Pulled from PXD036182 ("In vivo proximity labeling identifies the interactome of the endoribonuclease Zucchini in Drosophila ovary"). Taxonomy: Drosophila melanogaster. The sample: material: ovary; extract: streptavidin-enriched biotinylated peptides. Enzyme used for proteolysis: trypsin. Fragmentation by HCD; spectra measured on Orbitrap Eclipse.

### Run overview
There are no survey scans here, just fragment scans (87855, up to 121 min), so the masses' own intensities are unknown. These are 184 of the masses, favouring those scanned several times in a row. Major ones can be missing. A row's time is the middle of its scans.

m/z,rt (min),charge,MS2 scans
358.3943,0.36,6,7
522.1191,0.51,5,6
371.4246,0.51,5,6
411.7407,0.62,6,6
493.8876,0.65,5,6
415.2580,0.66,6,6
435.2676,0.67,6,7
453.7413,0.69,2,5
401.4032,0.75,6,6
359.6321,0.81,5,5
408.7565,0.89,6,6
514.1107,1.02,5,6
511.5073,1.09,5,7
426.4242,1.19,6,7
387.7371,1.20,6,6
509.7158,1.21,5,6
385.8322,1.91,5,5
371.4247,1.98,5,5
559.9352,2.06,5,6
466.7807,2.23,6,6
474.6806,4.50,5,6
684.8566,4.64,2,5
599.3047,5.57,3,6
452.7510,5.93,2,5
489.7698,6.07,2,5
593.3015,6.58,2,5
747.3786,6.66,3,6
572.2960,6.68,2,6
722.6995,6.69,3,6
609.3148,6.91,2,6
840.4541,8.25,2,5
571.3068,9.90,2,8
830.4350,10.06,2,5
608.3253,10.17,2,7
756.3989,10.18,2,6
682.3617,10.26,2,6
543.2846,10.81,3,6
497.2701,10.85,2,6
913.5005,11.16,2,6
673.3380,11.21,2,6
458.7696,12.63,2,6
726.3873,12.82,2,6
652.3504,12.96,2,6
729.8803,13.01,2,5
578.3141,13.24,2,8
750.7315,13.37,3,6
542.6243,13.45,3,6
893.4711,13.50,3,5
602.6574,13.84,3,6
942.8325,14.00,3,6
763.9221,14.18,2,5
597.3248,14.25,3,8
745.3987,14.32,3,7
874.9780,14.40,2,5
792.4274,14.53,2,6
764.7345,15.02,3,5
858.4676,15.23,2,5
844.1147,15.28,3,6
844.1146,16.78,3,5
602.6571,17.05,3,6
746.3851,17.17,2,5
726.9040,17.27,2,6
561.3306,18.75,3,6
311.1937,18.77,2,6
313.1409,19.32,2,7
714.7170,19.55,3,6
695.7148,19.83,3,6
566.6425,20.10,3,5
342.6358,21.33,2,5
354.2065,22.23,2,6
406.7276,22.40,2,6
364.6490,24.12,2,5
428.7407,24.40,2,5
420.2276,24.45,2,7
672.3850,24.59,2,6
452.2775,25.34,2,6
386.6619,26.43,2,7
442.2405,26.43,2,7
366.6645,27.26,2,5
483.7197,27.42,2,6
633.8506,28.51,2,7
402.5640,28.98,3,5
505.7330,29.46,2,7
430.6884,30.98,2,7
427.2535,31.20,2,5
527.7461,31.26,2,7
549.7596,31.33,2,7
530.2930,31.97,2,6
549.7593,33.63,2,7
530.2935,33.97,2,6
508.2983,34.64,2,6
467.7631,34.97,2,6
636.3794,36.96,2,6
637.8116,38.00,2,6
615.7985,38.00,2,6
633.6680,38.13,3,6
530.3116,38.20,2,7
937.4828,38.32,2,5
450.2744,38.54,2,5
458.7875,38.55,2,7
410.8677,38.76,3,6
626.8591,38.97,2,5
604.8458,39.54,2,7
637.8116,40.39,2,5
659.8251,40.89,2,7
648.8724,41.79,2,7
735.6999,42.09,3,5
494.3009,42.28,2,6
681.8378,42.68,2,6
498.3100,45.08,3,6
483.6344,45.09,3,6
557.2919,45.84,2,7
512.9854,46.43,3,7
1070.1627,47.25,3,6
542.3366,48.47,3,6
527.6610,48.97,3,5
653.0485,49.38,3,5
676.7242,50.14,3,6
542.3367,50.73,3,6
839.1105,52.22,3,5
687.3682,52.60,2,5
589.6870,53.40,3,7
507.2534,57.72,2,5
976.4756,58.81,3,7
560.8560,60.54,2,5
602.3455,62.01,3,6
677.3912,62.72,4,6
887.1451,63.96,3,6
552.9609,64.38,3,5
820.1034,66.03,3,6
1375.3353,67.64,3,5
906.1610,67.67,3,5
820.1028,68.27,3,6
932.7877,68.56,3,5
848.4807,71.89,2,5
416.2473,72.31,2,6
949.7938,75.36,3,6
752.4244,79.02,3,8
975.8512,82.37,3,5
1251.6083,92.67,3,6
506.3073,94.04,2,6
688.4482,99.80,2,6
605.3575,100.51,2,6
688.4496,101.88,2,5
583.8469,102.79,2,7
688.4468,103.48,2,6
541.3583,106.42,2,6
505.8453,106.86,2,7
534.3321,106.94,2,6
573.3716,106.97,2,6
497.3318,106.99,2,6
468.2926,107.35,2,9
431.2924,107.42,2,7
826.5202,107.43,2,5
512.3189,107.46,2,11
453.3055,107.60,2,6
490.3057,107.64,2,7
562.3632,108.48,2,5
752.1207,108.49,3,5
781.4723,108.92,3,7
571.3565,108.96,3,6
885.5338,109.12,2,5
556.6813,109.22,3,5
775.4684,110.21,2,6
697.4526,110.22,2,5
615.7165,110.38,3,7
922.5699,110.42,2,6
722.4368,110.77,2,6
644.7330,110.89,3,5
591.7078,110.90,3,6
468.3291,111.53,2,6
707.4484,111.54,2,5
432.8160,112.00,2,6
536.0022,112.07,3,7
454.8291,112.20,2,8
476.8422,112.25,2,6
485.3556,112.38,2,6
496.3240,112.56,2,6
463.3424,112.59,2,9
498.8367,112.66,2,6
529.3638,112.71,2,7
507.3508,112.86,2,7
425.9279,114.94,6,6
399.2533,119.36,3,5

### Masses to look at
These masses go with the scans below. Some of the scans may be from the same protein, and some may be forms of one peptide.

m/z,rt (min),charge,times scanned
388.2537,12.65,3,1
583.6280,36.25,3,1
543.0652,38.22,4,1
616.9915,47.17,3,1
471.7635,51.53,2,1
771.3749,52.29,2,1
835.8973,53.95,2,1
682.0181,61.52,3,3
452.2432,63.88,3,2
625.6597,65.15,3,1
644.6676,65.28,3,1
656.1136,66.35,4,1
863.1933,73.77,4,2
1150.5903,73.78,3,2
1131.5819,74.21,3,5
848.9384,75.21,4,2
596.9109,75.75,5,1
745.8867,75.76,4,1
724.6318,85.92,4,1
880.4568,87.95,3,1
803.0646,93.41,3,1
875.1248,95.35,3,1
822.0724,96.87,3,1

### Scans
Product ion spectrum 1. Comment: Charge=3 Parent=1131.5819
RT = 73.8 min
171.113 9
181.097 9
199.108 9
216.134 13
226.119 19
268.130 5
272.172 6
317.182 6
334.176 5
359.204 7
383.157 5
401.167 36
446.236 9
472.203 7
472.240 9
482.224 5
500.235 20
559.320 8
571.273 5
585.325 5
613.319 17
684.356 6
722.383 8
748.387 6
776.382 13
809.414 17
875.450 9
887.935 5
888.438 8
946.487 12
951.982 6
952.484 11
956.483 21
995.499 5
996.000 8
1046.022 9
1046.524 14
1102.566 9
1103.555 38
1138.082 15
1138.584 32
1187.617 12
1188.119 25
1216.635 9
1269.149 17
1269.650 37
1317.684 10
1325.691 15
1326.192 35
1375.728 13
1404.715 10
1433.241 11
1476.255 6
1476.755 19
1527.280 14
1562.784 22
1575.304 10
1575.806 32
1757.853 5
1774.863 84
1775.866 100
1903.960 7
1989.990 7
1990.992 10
Identified fragments: 272.172 is y2 | 359.204 is y3 | 446.236 is y4 | 559.320 is y5 | 722.383 is y6 | 809.414 is y7 | 956.483 is y8 | 1103.555 is y9 | 1216.635 is y10 | 1317.684 is y11 | 1404.715 is y12 | 1562.784 is y14 | 1774.863 is y16 | 887.935 is y16 2+ | 951.982 is y17 2+ | 1989.990 is y18 | 995.499 is y18 2+ | 1046.022 is y19 2+ | 1102.566 is y20 2+ | 1138.082 is y21 2+ | 1187.617 is y22 2+ | 1269.149 is y23 2+ | 1325.691 is y24 2+ | 1476.255 is y27 2+ | 1575.304 is y29 2+ | 226.119 is b3-H2O | 216.134 is a3 | 171.113 is int(VA) | 181.097 is int(PT-H2O) | 199.108 is int(PT) | 317.182 is int(TSK) | 334.176 is int(YVA) | 401.167 is int(PTSD) | 500.235 is int(PTSDV) | 613.319 is int(PTSDVL) | 888.438 is y16 2+ isotope | 952.484 is y17 2+ isotope | 996.000 is y18 2+ isotope | 1046.524 is y19 2+ isotope | 1138.584 is y21 2+ isotope | 1188.119 is y22 2+ isotope | 1269.650 is y23 2+ isotope | 1326.192 is y24 2+ isotope | 1476.755 is y27 2+ isotope | 1575.806 is y29 2+ isotope | 1775.866 is y16 isotope | 1990.992 is y18 isotope
Top hit: ATAPTSDVLYVALTSKPDGTSTLFFSYLSSPR (0.99)

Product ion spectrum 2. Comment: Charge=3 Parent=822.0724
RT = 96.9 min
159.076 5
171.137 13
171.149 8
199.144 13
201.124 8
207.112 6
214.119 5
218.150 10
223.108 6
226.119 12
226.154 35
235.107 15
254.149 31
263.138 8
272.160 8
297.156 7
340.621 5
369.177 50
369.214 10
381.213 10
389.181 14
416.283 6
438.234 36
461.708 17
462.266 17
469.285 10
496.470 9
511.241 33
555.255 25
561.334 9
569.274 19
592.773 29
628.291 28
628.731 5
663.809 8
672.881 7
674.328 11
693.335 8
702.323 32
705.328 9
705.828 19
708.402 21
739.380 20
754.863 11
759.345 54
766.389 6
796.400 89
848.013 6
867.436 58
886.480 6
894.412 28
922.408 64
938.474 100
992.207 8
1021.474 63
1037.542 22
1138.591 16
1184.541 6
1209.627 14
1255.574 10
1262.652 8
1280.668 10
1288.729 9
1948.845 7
Identified fragments: 218.150 is y2 | 381.213 is y3 | 438.234 is y4 | 569.274 is y5 | 739.380 is y7 | 796.400 is y8 | 867.436 is y9 | 938.474 is y10 | 1037.542 is y11 | 1138.591 is y12 | 1209.627 is y13 | 1280.668 is y14 | 254.149 is b2 | 369.177 is b3 | 555.255 is b4 | 702.323 is b5 | 759.345 is b6 | 922.408 is b7 | 1021.474 is b8 | 1184.541 is b9 | 1255.574 is b10 | 201.124 is y2-NH3 | 1262.652 is y14-H2O | 226.154 is a2 | 674.328 is a5 | 894.412 is a7 | 207.112 is int(YA-CO) | 235.107 is int(YA) | 263.138 is int(YV) | 272.160 is int(ATV)
Top hit: [Carbamidomethyl]-PVDWFGYVYAATVAAGGIMGYAK (0.65); or anything else (0.35)

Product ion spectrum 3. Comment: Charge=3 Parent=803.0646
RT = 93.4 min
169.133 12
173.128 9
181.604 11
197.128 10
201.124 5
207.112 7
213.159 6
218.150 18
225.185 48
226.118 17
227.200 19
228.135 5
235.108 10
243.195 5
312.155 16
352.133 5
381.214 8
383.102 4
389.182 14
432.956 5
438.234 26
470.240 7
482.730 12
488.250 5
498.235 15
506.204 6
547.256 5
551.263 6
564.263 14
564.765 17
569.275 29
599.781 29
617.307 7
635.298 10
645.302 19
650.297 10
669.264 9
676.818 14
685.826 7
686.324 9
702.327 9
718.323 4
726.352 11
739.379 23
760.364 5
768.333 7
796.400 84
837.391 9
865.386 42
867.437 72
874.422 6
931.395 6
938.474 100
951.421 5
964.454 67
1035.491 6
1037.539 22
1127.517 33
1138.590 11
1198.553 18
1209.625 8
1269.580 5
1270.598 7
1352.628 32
Identified fragments: 218.150 is y2 | 381.214 is y3 | 438.234 is y4 | 569.275 is y5 | 739.379 is y7 | 796.400 is y8 | 867.437 is y9 | 938.474 is y10 | 1037.539 is y11 | 1138.590 is y12 | 1209.625 is y13 | 197.128 is b2 | 312.155 is b3 | 498.235 is b4 | 645.302 is b5 | 702.327 is b6 | 865.386 is b7 | 964.454 is b8 | 1127.517 is b9 | 1198.553 is b10 | 201.124 is y2-NH3 | 1352.628 is b12-H2O | 169.133 is a2 | 470.240 is a4 | 617.307 is a5 | 837.391 is a7 | 207.112 is int(YA-CO) | 228.135 is int(GGI) | 235.108 is int(YA) | 352.133 is int(MGY) | 506.204 is int(DWFG)
Top hit: PVDWFGYVYAATVAAGGIMGYAK (0.99)

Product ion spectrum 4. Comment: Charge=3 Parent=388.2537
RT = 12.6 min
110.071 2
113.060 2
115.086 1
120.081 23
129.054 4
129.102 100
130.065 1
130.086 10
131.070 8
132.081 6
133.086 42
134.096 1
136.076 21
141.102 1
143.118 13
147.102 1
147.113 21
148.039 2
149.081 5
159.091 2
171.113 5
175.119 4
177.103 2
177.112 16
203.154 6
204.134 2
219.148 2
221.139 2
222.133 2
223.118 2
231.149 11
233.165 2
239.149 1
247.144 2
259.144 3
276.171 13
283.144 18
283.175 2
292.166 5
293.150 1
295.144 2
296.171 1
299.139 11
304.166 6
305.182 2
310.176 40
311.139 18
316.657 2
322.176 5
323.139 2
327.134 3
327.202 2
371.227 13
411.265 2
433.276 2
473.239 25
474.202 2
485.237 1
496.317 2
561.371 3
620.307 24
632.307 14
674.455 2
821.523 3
Identified fragments: 147.113 is y1 | 204.134 is y2 | 305.182 is y3 | 433.276 is y4 | 561.371 is y5 | 674.455 is y6 | 821.523 is y7 | 411.265 is y7 2+ | 496.317 is y9 2+ | 171.113 is b2 | 129.102 is y1-H2O | 130.086 is y1-NH3 | 143.118 is a2 | 120.081 is imm F
Top hit: AVAVFLKKTGK picked at isotope +1 (0.90)

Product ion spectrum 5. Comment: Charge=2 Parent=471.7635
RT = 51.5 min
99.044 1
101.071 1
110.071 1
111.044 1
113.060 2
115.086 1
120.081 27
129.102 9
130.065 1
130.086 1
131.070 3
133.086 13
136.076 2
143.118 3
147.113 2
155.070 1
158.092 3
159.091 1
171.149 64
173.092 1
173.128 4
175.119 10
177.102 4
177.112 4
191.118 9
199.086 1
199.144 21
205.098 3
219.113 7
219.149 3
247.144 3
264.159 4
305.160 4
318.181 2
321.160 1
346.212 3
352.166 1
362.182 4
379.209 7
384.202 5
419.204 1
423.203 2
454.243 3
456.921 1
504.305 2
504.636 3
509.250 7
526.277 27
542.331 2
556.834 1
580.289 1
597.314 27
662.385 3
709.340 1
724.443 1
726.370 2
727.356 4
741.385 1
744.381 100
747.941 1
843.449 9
Identified fragments: 175.119 is y1 | 379.209 is y3 | 526.277 is y4 | 597.314 is y5 | 744.381 is y6 | 843.449 is y7 | 199.144 is b2 | 346.212 is b3 | 158.092 is y1-NH3 | 305.160 is y2-NH3 | 362.182 is y3-NH3 | 509.250 is y4-NH3 | 580.289 is y5-NH3 | 727.356 is y6-NH3 | 171.149 is a2 | 177.102 is int(FG-CO) | 191.118 is int(FA-CO) | 205.098 is int(FG) | 219.113 is int(FA) | 219.149 is int(VF-CO) | 247.144 is int(VF) | 318.181 is int(VFA) | 352.166 is int(FGF) | 423.203 is int(FAFG) | 120.081 is imm F
Top hit: VVFAFGFR (0.99)

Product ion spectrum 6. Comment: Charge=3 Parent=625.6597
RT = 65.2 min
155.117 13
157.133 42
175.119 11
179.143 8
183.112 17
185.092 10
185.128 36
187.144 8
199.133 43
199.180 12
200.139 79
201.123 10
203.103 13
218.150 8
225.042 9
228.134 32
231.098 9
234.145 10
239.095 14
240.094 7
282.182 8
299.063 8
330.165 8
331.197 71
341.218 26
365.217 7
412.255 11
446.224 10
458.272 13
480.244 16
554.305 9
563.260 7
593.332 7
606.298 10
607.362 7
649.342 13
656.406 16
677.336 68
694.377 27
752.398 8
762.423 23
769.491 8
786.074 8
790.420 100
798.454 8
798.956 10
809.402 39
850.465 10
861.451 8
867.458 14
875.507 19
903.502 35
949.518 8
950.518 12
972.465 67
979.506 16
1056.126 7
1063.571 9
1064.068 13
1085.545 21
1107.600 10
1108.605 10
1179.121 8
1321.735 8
Identified fragments: 218.150 is y2 | 365.217 is y3 | 183.112 is y3 2+ | 480.244 is y4 | 593.332 is y5 | 694.377 is y6 | 809.402 is y7 | 972.465 is y8 | 1085.545 is y9 | 606.298 is b6 | 677.336 is b7 | 790.420 is b8 | 903.502 is b9 | 200.139 is y2-H2O | 201.123 is y2-NH3 | 330.165 is b7-H2O 2+ | 649.342 is a7 | 762.423 is a8 | 875.507 is a9
Top hit: GRSTGFALIYDTLDFAK (0.99)

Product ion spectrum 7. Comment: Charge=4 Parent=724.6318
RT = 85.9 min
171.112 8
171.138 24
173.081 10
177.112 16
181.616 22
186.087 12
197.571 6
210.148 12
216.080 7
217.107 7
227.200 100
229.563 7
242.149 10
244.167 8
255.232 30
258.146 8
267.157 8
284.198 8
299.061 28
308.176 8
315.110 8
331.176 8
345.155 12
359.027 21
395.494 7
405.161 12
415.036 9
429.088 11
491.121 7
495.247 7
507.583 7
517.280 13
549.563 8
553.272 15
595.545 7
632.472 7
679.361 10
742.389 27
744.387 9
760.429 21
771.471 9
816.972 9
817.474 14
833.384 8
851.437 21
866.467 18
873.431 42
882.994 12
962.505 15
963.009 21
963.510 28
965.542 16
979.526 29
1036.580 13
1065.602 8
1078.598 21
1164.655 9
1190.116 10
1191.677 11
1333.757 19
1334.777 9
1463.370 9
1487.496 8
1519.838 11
Identified fragments: 553.272 is y4 | 851.437 is y7 | 979.526 is y8 | 1078.598 is y9 | 1191.677 is y10 | 1333.757 is y12 | 1519.838 is y14 | 760.429 is y14 2+ | 816.972 is y15 2+ | 962.505 is y17 2+ | 1190.116 is y22 2+ | 517.280 is b5 | 742.389 is b8 | 873.431 is b9 | 242.149 is int(VAA) | 258.146 is int(SVA) | 284.198 is int(ALV) | 405.161 is int(C[Carbamidomethyl]ML) | 817.474 is y15 2+ isotope | 963.009 is y17 2+ isotope | 963.510 is y17 2+ 2nd isotope
Top hit: SGKLMPAGMVC[Carbamidomethyl]MLSVAALVKNLATYNR (0.90)

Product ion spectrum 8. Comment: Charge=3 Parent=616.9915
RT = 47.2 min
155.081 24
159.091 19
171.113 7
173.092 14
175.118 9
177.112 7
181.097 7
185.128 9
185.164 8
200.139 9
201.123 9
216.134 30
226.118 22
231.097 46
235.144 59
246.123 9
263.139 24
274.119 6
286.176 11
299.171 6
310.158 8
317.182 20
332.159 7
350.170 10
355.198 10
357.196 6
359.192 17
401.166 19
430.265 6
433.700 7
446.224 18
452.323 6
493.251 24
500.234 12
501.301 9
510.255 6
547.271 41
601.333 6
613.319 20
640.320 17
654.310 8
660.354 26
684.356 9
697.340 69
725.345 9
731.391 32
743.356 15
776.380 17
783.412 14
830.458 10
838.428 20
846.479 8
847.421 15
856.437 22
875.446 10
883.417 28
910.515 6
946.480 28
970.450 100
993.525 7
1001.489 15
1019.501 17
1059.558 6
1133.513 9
Identified fragments: 231.097 is y2 | 359.192 is y3 | 446.224 is y4 | 547.271 is y5 | 660.354 is y6 | 731.391 is y7 | 830.458 is y8 | 993.525 is y9 | 173.092 is b2 | 743.356 is b8 | 856.437 is b9 | 1019.501 is b10 | 357.196 is y7-H2O 2+ | 155.081 is b2-H2O | 226.118 is b3-H2O | 725.345 is b8-H2O | 838.428 is b9-H2O | 1001.489 is b10-H2O | 216.134 is a3 | 286.176 is int(ALT) | 299.171 is int(TSK-H2O) | 317.182 is int(TSK) | 401.166 is int(PTSD) | 430.265 is int(LTSK) | 500.234 is int(PTSDV) | 613.319 is int(PTSDVL)
Top hit: ATAPTSDVLYVALTSKPD (0.99)

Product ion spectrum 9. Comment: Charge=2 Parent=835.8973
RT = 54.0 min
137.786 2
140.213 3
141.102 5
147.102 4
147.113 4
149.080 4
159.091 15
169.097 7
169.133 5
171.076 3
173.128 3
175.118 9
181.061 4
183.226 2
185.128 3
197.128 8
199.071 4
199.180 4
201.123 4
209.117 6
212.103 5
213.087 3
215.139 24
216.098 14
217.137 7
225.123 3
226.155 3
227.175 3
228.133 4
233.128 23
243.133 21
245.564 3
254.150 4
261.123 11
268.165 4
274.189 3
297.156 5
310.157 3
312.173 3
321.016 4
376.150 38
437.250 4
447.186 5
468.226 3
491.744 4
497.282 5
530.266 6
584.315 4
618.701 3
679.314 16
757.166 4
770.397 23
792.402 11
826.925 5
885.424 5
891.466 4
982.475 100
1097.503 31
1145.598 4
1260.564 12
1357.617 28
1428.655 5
Identified fragments: 175.118 is y1 | 274.189 is y2 | 437.250 is y3 | 584.315 is y4 | 770.397 is y5 | 885.424 is y6 | 982.475 is y7 | 491.744 is y7 2+ | 1097.503 is y8 | 1260.564 is y9 | 1357.617 is y10 | 679.314 is y10 2+ | 1428.655 is y11 | 243.133 is b2 | 225.123 is b2-H2O | 215.139 is a2 | 141.102 is int(AP-CO) | 169.097 is int(AP) | 185.128 is int(LA) | 213.087 is int(DP) | 233.128 is int(PY-CO) | 261.123 is int(PY) | 376.150 is int(PYD) | 447.186 is int(APYD) | 159.091 is imm W
Top hit: ELAPYDPDWFYVR (0.99)

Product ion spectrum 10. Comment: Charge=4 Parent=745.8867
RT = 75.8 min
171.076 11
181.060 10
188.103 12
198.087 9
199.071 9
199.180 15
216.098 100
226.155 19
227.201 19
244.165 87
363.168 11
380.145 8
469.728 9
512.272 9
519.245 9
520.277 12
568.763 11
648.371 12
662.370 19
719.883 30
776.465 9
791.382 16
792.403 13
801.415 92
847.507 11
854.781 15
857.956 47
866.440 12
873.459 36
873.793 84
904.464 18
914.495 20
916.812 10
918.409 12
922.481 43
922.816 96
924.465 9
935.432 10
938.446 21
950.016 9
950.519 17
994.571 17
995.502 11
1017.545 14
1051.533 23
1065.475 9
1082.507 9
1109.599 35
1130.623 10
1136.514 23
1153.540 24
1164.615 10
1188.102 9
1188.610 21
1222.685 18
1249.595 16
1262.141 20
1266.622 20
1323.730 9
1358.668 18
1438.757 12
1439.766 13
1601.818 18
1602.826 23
Identified fragments: 244.165 is y2 | 520.277 is y4 | 648.371 is y5 | 776.465 is y6 | 847.507 is y7 | 994.571 is y8 | 1109.599 is y9 | 1222.685 is y10 | 1323.730 is y11 | 662.370 is y11 2+ | 1438.757 is y12 | 719.883 is y12 2+ | 1601.818 is y13 | 801.415 is y13 2+ | 857.956 is y14 2+ | 914.495 is y15 2+ | 950.016 is y16 2+ | 873.459 is y24 3+ | 922.481 is y25 3+ | 216.098 is b2 | 363.168 is b3 | 935.432 is b10 | 1082.507 is b11 | 1153.540 is b12 | 1266.622 is b13 | 226.155 is y2-H2O | 792.403 is y13-H2O 2+ | 198.087 is b2-H2O | 199.071 is b2-NH3 | 918.409 is b10-NH3 | 1065.475 is b11-NH3 | 1136.514 is b12-NH3 | 568.763 is b12-NH3 2+ | 1249.595 is b13-NH3 | 188.103 is a2 | 380.145 is int(YDT) | 873.793 is y24 3+ isotope | 922.816 is y25 3+ isotope | 950.519 is y16 2+ isotope | 1439.766 is y12 isotope | 1602.826 is y13 isotope
Top hit: TNFGGGRSTGFALIYDTLDFAKKFEPK (0.99)

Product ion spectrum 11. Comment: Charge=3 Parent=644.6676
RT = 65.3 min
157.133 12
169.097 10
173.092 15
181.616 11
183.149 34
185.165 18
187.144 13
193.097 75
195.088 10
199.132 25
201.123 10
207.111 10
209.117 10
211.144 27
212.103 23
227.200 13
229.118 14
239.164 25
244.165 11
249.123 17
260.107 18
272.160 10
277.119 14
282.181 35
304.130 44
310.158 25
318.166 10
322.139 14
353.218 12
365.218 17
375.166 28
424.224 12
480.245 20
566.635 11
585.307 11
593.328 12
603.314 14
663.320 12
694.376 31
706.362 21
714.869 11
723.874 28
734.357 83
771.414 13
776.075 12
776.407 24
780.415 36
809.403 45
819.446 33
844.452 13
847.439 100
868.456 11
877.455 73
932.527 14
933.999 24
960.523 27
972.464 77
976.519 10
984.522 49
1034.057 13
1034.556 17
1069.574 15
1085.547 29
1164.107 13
Against scan 6, the neutral mass is about 57.02 Da heavier. Shared peaks include that scan's y3, y4, y5, y6, y7, y8 and y9. Moved by the same mass: scan 6's b6 to 663.320 (b7 here), b7 to 734.357 (b8 here), b8 to 847.439 (b9 here), b9 to 960.523 (b10 here).
Identified fragments: 365.218 is y3 | 480.245 is y4 | 593.328 is y5 | 694.376 is y6 | 809.403 is y7 | 972.464 is y8 | 1085.547 is y9 | 663.320 is b7 | 734.357 is b8 | 847.439 is b9 | 424.224 is b9 2+ | 960.523 is b10 | 201.123 is y2-NH3 | 706.362 is a8 | 819.446 is a9 | 932.527 is a10
Top hit: GGRSTGFALIYDTLDFAK (0.99)

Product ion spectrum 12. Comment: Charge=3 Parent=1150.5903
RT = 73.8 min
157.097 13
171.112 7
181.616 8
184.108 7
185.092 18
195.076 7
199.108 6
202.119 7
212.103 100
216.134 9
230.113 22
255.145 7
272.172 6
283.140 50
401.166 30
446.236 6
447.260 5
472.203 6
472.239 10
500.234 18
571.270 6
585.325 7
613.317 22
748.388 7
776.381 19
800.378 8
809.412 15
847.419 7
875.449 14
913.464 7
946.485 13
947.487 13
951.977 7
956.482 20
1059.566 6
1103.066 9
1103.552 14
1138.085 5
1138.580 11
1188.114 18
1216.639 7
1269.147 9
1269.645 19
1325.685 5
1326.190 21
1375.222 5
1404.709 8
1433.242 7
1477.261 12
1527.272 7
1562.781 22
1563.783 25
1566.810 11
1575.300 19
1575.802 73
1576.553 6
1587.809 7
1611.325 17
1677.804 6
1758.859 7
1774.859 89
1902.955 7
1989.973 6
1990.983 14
Compared with scan 1, the neutral mass is about 57.03 Da heavier. The peaks in common include that scan's y14, y16, y17 2+, y18, y21 2+, y23 2+, y24 2+ and y29 2+.
Identified fragments: 272.172 is y2 | 446.236 is y4 | 809.412 is y7 | 956.482 is y8 | 1103.552 is y9 | 1216.639 is y10 | 1404.709 is y12 | 1562.781 is y14 | 1677.804 is y15 | 1774.859 is y16 | 1902.955 is y17 | 951.977 is y17 2+ | 1989.973 is y18 | 1138.085 is y21 2+ | 1269.147 is y23 2+ | 1325.685 is y24 2+ | 1375.222 is y25 2+ | 1575.300 is y29 2+ | 230.113 is b2 | 800.378 is b8 | 913.464 is b9 | 255.145 is y2-NH3 | 1566.810 is y29-NH3 2+ | 212.103 is b2-H2O | 283.140 is b3-H2O | 202.119 is a2 | 157.097 is int(SP-CO) | 171.112 is int(VA) | 185.092 is int(SP) | 199.108 is int(PT) | 216.134 is int(SK) | 401.166 is int(PTSD) | 447.260 is int(LYVA) | 500.234 is int(PTSDV) | 613.317 is int(PTSDVL) | 1138.580 is y21 2+ isotope | 1269.645 is y23 2+ isotope | 1563.783 is y14 isotope
Top hit: [Carbamidomethyl]-ATAPTSDVLYVALTSKPDGTSTLFFSYLSSPR (0.70); or anything else (0.30)

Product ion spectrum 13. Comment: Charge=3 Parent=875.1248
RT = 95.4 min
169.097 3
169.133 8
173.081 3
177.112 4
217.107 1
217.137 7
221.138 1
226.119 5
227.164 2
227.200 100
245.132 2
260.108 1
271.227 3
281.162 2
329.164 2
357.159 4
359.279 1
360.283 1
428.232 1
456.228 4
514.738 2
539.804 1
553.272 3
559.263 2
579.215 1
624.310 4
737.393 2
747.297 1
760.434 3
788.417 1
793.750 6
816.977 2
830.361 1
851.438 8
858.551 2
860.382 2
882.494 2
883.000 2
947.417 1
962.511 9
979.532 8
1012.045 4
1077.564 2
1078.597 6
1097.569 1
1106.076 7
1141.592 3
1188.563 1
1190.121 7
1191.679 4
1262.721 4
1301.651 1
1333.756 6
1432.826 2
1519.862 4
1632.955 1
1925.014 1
Relative to scan 7, the neutral mass is about 272.15 Da lighter. Shared peaks include that scan's y9, y10, y12, y14, y14 2+, y15 2+, y17 2+ and y22 2+. Shifted by that mass: that scan's b5 to 245.132 (b2 here).
Identified fragments: 553.272 is y4 | 624.310 is y5 | 737.393 is y6 | 851.438 is y7 | 979.532 is y8 | 1078.597 is y9 | 539.804 is y9 2+ | 1191.679 is y10 | 1262.721 is y11 | 1333.756 is y12 | 1432.826 is y13 | 1519.862 is y14 | 760.434 is y14 2+ | 1632.955 is y15 | 816.977 is y15 2+ | 882.494 is y16 2+ | 962.511 is y17 2+ | 1012.045 is y18 2+ | 1077.564 is y19 2+ | 1106.076 is y20 2+ | 1141.592 is y21 2+ | 1190.121 is y22 2+ | 793.750 is y22 3+ | 245.132 is b2 | 860.382 is b8 | 1097.569 is y20-NH3 2+ | 217.137 is a2 | 226.119 is int(PAG) | 260.108 is int(AGM) | 357.159 is int(MPAG) | 456.228 is int(PAGMV) | 883.000 is y16 2+ isotope
Top hit: LMPAGMVC[Carbamidomethyl]MLSVAALVKNLATYNR (0.99)

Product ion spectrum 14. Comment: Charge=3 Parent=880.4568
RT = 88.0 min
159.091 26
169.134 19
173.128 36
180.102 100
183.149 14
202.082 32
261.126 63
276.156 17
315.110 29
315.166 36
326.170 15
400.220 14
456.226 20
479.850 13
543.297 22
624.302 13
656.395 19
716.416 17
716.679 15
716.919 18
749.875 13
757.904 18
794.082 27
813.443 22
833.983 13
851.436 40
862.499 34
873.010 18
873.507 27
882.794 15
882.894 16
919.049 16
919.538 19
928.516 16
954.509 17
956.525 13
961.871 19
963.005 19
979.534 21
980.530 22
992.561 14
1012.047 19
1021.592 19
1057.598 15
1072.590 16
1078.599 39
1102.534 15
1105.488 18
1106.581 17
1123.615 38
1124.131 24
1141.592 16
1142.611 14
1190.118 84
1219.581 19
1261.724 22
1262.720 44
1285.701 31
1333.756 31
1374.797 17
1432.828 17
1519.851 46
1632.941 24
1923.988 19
Compared with scan 13, the neutral mass is about 16.00 Da heavier. Shared peaks include scan 13's y11, y12, y13, y14, y15, y18 2+, y21 2+ and y22 2+. Moved by the same mass: scan 13's b2 to 261.126.
Identified fragments: 851.436 is y7 | 979.534 is y8 | 1078.599 is y9 | 1262.720 is y11 | 1333.756 is y12 | 1432.828 is y13 | 716.919 is y13 2+ | 1519.851 is y14 | 1632.941 is y15 | 1012.047 is y18 2+ | 1141.592 is y21 2+ | 1190.118 is y22 2+ | 261.126 is b2 | 400.220 is int(NLAT) | 456.226 is int(PAGMV) | 980.530 is y8 isotope
Top hit: LM[Oxidation]PAGMVC[Carbamidomethyl]MLSVAALVKNLATYNR (0.99)

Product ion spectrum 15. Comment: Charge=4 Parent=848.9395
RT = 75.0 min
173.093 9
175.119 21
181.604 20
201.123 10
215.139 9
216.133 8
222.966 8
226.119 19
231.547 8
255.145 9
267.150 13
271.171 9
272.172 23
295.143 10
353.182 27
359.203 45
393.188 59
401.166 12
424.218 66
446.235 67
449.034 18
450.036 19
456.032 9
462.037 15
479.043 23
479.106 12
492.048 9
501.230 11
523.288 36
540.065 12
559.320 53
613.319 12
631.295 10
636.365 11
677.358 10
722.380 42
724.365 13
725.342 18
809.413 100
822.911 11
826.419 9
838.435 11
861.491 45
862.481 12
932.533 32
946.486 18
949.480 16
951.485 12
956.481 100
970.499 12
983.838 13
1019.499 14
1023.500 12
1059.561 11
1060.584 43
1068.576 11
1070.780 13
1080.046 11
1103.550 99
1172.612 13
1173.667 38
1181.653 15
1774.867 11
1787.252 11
Same neutral mass as scan 1, at another charge. Shared peaks include scan 1's y3, y4, y5, y6, y7, y8, y9 and y16.
Identified fragments: 175.119 is y1 | 272.172 is y2 | 359.203 is y3 | 446.235 is y4 | 559.320 is y5 | 722.380 is y6 | 809.413 is y7 | 956.481 is y8 | 1103.550 is y9 | 1774.867 is y16 | 173.093 is b2 | 1019.499 is b10 | 255.145 is y2-NH3 | 353.182 is y6-NH3 2+ | 226.119 is b3-H2O | 424.218 is b5-H2O | 725.342 is b8-H2O | 838.435 is b9-H2O | 1080.046 is b22-H2O 2+ | 216.133 is a3 | 201.123 is int(LS) | 215.139 is int(LT) | 267.150 is int(FF-CO) | 295.143 is int(FF) | 401.166 is int(PTSD) | 613.319 is int(PTSDVL)
Top hit: ATAPTSDVLYVALTSKPDGTSTLFFSYLSSPR (0.90)

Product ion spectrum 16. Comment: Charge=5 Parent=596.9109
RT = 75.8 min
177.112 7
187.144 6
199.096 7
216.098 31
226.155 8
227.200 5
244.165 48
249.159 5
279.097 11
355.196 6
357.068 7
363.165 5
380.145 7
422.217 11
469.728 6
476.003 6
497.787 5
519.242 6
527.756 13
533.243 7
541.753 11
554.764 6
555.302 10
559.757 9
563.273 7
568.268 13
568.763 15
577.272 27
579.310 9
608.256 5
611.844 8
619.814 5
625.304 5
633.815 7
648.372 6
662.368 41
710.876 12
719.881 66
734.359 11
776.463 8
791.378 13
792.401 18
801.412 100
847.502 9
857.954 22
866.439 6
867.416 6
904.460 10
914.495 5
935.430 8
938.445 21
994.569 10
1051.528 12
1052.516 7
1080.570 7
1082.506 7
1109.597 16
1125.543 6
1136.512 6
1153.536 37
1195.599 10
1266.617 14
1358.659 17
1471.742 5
Same neutral mass as scan 10, in a different charge state and at about the same time. The peaks in common include that scan's y7, y8, y9, y11 2+, y12 2+, y13 2+, y14 2+ and y15 2+.
Identified fragments: 244.165 is y2 | 648.372 is y5 | 776.463 is y6 | 847.502 is y7 | 994.569 is y8 | 497.787 is y8 2+ | 1109.597 is y9 | 555.302 is y9 2+ | 611.844 is y10 2+ | 662.368 is y11 2+ | 719.881 is y12 2+ | 801.412 is y13 2+ | 857.954 is y14 2+ | 914.495 is y15 2+ | 216.098 is b2 | 363.165 is b3 | 935.430 is b10 | 1082.506 is b11 | 541.753 is b11 2+ | 1153.536 is b12 | 577.272 is b12 2+ | 1266.617 is b13 | 633.815 is b13 2+ | 226.155 is y2-H2O | 355.196 is y3-H2O | 710.876 is y12-H2O 2+ | 792.401 is y13-H2O 2+ | 533.243 is b11-NH3 2+ | 1136.512 is b12-NH3 | 568.268 is b12-H2O 2+ | 568.763 is b12-NH3 2+ | 625.304 is b13-NH3 2+ | 1125.543 is a12 | 279.097 is int(YD) | 380.145 is int(YDT)
Top hit: TNFGGGRSTGFALIYDTLDFAKKFEPK (0.99)

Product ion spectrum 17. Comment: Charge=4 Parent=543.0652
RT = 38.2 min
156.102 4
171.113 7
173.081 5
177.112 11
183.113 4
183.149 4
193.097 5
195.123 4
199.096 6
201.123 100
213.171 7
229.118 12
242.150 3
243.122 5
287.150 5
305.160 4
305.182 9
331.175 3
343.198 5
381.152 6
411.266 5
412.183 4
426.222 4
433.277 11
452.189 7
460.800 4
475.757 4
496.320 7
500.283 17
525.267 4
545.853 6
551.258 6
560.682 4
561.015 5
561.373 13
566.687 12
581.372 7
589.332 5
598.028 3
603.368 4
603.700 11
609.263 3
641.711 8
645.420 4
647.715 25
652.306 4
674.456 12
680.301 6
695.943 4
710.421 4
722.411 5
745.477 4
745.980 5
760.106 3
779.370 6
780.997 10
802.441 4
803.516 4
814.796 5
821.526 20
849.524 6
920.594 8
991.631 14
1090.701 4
Identified fragments: 305.182 is y3 | 433.277 is y4 | 561.373 is y5 | 674.456 is y6 | 821.526 is y7 | 411.266 is y7 2+ | 920.594 is y8 | 460.800 is y8 2+ | 991.631 is y9 | 496.320 is y9 2+ | 1090.701 is y10 | 545.853 is y10 2+ | 581.372 is y11 2+ | 645.420 is y12 2+ | 695.943 is y13 2+ | 745.477 is y14 2+ | 780.997 is y15 2+ | 849.524 is y16 2+ | 566.687 is y16 3+ | 647.715 is y18 3+ | 229.118 is b2 | 609.263 is b5 | 680.301 is b6 | 779.370 is b7 | 803.516 is y7-H2O | 201.123 is a2 | 652.306 is a6 | 171.113 is int(AV) | 242.150 is int(AVA) | 381.152 is int(DQH) | 452.189 is int(DQHA) | 745.980 is y14 2+ isotope
Top hit: DIDQHAVTKAVAVFLKKTGK (0.99)

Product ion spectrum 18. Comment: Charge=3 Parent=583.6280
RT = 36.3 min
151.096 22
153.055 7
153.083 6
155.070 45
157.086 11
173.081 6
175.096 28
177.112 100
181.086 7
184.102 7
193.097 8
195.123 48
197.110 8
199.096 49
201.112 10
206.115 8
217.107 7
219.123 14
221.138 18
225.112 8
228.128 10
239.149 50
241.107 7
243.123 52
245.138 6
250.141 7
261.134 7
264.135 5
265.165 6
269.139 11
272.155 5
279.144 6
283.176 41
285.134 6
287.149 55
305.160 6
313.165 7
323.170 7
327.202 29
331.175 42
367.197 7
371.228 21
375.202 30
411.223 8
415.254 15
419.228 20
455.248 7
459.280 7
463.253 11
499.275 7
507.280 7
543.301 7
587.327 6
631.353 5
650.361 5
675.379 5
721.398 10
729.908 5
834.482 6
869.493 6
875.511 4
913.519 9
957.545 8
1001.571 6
Identified fragments: no assignments
Top hit: not identified

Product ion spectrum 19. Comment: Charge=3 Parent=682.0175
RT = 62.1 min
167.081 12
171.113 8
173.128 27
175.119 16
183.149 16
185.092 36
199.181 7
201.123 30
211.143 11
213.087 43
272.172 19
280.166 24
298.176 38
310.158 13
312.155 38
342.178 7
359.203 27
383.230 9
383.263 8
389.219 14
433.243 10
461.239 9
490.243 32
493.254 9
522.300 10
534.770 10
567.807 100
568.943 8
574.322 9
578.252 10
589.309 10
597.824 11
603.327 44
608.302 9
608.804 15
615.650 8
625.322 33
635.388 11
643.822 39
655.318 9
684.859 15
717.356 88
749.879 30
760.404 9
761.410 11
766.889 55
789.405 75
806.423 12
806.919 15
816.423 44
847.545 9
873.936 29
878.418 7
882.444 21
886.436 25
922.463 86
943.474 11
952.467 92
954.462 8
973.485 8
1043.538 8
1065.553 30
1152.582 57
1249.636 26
Identified fragments: 175.119 is y1 | 493.254 is y5 | 534.770 is y10 2+ | 608.302 is y11 2+ | 643.822 is y12 2+ | 717.356 is y13 2+ | 766.889 is y14 2+ | 816.423 is y15 2+ | 873.936 is y16 2+ | 922.463 is y17 2+ | 201.123 is b2 | 298.176 is b3 | 280.166 is b3-H2O | 173.128 is a2 | 312.155 is int(PDV) | 461.239 is int(DVVF)
Top hit: VTPDVVFAFGFRTNFGGGR (0.99)

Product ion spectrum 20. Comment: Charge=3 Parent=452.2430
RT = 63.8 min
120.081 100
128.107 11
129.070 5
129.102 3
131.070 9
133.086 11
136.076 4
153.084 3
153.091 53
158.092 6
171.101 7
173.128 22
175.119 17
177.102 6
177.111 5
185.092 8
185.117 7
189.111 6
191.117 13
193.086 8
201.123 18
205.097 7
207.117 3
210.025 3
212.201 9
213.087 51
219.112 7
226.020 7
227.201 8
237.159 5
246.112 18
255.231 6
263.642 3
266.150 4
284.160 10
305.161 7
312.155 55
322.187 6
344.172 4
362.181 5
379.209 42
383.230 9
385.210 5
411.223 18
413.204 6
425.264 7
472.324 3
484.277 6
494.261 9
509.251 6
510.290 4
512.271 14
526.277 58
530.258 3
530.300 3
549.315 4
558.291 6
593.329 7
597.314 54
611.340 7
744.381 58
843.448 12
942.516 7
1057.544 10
Compared with scan 5, this peptide measures about 412.19 Da heavier. Shared peaks include scan 5's y1, y3, y4, y5, y6 and y7. Shifted by that mass: scan 5's b2 to 611.340 (b6 here).
Identified fragments: 175.119 is y1 | 322.187 is y2 | 379.209 is y3 | 526.277 is y4 | 263.642 is y4 2+ | 597.314 is y5 | 744.381 is y6 | 843.448 is y7 | 942.516 is y8 | 1057.544 is y9 | 201.123 is b2 | 413.204 is b4 | 512.271 is b5 | 611.340 is b6 | 158.092 is y1-NH3 | 305.161 is y2-NH3 | 153.084 is y2-NH3 2+ | 362.181 is y3-NH3 | 509.251 is y4-NH3 | 494.261 is b5-H2O | 593.329 is b6-H2O | 173.128 is a2 | 385.210 is a4 | 484.277 is a5 | 177.102 is int(FG-CO) | 185.092 is int(PD-CO) | 191.117 is int(FA-CO) | 205.097 is int(FG) | 213.087 is int(PD) | 219.112 is int(FA) | 312.155 is int(PDV) | 411.223 is int(PDVV) | 558.291 is int(PDVVF) | 120.081 is imm F
Top hit: VTPDVVFAFGFR (0.99)

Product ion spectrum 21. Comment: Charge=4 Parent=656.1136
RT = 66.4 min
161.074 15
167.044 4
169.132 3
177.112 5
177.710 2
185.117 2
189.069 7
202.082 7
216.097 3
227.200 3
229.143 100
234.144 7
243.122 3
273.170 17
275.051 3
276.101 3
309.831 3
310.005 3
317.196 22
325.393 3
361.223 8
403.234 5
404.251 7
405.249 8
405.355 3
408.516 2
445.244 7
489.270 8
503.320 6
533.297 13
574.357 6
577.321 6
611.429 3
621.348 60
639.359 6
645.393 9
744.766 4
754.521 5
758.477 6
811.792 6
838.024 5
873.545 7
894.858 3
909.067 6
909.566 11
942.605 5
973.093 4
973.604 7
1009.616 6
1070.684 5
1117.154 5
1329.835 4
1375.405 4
Identified fragments: 234.144 is y2 | 404.251 is y4 | 503.320 is y5 | 574.357 is y6 | 645.393 is y7 | 758.477 is y8 | 942.605 is y10 | 1070.684 is y11 | 838.024 is y16 2+ | 873.545 is y17 2+ | 909.067 is y18 2+ | 973.093 is y19 2+ | 744.766 is y22 3+ | 811.792 is y24 3+ | 189.069 is b2 | 276.101 is b3 | 161.074 is a2 | 909.566 is y18 2+ isotope | 973.604 is y19 2+ isotope
Top hit: GMSNTDAQAAYITKVKALIAAVGLKS (0.99)

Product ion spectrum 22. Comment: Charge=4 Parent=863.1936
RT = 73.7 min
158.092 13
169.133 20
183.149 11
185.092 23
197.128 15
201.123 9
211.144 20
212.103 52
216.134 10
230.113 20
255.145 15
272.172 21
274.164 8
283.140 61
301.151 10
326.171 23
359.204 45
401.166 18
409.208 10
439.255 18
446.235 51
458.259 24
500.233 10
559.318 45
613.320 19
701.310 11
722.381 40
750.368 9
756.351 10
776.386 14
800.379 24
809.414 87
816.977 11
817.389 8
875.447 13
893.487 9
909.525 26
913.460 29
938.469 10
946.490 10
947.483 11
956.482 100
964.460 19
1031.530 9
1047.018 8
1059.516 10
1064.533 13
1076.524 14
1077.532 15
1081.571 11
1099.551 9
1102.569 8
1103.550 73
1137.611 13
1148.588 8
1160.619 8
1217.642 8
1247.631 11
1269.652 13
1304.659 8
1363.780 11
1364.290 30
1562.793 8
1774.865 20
Compared with scan 15, this peptide measures about 57.02 Da heavier. Recurring here: scan 15's y3, y4, y5, y6, y7, y8, y9 and y16. Shifted by that mass: scan 15's b2 to 230.113, b10 to 1076.524.
Identified fragments: 272.172 is y2 | 359.204 is y3 | 446.235 is y4 | 559.318 is y5 | 722.381 is y6 | 809.414 is y7 | 956.482 is y8 | 1103.550 is y9 | 1562.793 is y14 | 1774.865 is y16 | 1102.569 is y20 2+ | 230.113 is b2 | 301.151 is b3 | 701.310 is b7 | 800.379 is b8 | 913.460 is b9 | 1076.524 is b10 | 1247.631 is b24 2+ | 158.092 is y1-NH3 | 255.145 is y2-NH3 | 938.469 is y8-H2O | 212.103 is b2-H2O | 283.140 is b3-H2O | 185.092 is int(SP) | 201.123 is int(LS) | 216.134 is int(SK) | 401.166 is int(PTSD) | 500.233 is int(PTSDV) | 613.320 is int(PTSDVL) | 1077.532 is b10 isotope
Top hit: [Carbamidomethyl]-ATAPTSDVLYVALTSKPDGTSTLFFSYLSSPR (0.70); or anything else (0.30)

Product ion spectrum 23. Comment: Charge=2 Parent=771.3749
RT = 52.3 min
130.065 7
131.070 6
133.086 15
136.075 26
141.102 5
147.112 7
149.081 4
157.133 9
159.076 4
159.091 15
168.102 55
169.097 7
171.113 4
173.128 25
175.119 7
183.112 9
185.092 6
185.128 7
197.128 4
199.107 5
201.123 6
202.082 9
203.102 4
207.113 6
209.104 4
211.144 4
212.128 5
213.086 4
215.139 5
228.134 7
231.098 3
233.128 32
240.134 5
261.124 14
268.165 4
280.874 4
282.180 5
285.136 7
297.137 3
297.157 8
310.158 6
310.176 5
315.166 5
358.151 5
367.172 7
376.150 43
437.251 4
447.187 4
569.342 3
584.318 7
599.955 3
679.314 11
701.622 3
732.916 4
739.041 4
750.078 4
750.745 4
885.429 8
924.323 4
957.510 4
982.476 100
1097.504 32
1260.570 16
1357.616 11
Relative to scan 9, the neutral mass is about 129.04 Da lighter. Shared peaks include that scan's y3, y4, y6, y7, y8, y9, y10 and y10 2+.
Identified fragments: 175.119 is y1 | 437.251 is y3 | 584.318 is y4 | 885.429 is y6 | 982.476 is y7 | 1097.504 is y8 | 1260.570 is y9 | 1357.616 is y10 | 679.314 is y10 2+ | 185.128 is b2 | 282.180 is b3 | 157.133 is a2 | 376.150 is int(PYD) | 447.187 is int(APYD) | 136.075 is imm Y | 159.091 is imm W
Top hit: LAPYDPDWFYVR (0.99)

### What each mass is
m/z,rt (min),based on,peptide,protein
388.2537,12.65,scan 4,AVAVFLKKTGK picked at isotope +1,RpS19a
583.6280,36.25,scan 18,no label,-
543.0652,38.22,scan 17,DIDQHAVTKAVAVFLKKTGK,RpS19a
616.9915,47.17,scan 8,ATAPTSDVLYVALTSKPD,yellow-g-RA
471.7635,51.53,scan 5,VVFAFGFR,RpS24
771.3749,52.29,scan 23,LAPYDPDWFYVR,RpS19a
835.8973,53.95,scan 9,ELAPYDPDWFYVR,RpS19a
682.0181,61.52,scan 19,VTPDVVFAFGFRTNFGGGR,RpS24
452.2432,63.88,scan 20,VTPDVVFAFGFR,RpS24
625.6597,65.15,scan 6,GRSTGFALIYDTLDFAK,RpS24
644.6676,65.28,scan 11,GGRSTGFALIYDTLDFAK,RpS24
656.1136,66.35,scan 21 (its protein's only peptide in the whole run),GMSNTDAQAAYITKVKALIAAVGLKS,Acbp1 (rests on one peptide)
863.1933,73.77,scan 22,[Carbamidomethyl]-ATAPTSDVLYVALTSKPDGTSTLFFSYLSSPR (uncertain),"yellow-g-RA, if the peptide is right"
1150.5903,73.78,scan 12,[Carbamidomethyl]-ATAPTSDVLYVALTSKPDGTSTLFFSYLSSPR (uncertain),"yellow-g-RA, if the peptide is right"
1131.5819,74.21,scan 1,ATAPTSDVLYVALTSKPDGTSTLFFSYLSSPR,yellow-g-RA
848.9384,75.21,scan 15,ATAPTSDVLYVALTSKPDGTSTLFFSYLSSPR,yellow-g-RA
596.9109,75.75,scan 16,TNFGGGRSTGFALIYDTLDFAKKFEPK,RpS24
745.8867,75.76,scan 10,TNFGGGRSTGFALIYDTLDFAKKFEPK,RpS24
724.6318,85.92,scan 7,SGKLMPAGMVC[Carbamidomethyl]MLSVAALVKNLATYNR,CG5532
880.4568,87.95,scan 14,LM[Oxidation]PAGMVC[Carbamidomethyl]MLSVAALVKNLATYNR,CG5532
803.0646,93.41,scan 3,PVDWFGYVYAATVAAGGIMGYAK,CG5532
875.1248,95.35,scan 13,LMPAGMVC[Carbamidomethyl]MLSVAALVKNLATYNR,CG5532
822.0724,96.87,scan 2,[Carbamidomethyl]-PVDWFGYVYAATVAAGGIMGYAK (uncertain),"CG5532, if the peptide is right"

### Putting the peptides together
- Scans 1, 8 and 15: 2 peptides of MIP01420p (yellow-g-RA, D0IQ95). These scans cover residues 241-272 of its 393 residues. Scans 12 and 22 may belong here too.
- Scans 3, 7, 13 and 14: 3 peptides of Transmembrane protein 14 homolog (CG5532, Q9W1K0). These scans cover residues 2-24 and 76-102 of its 112 residues. Scan 2 may belong here too.
- Scans 4, 9, 17 and 23: 4 peptides of Small ribosomal subunit protein eS19A (RpS19a, P39018). These scans cover residues 8-27 and 44-56 of its 156 residues.
- Scans 5, 6, 10, 11, 16, 19 and 20: 6 peptides of 40S ribosomal protein S24 (RpS24, Q9W229). These scans cover residues 51-89 of its 131 residues.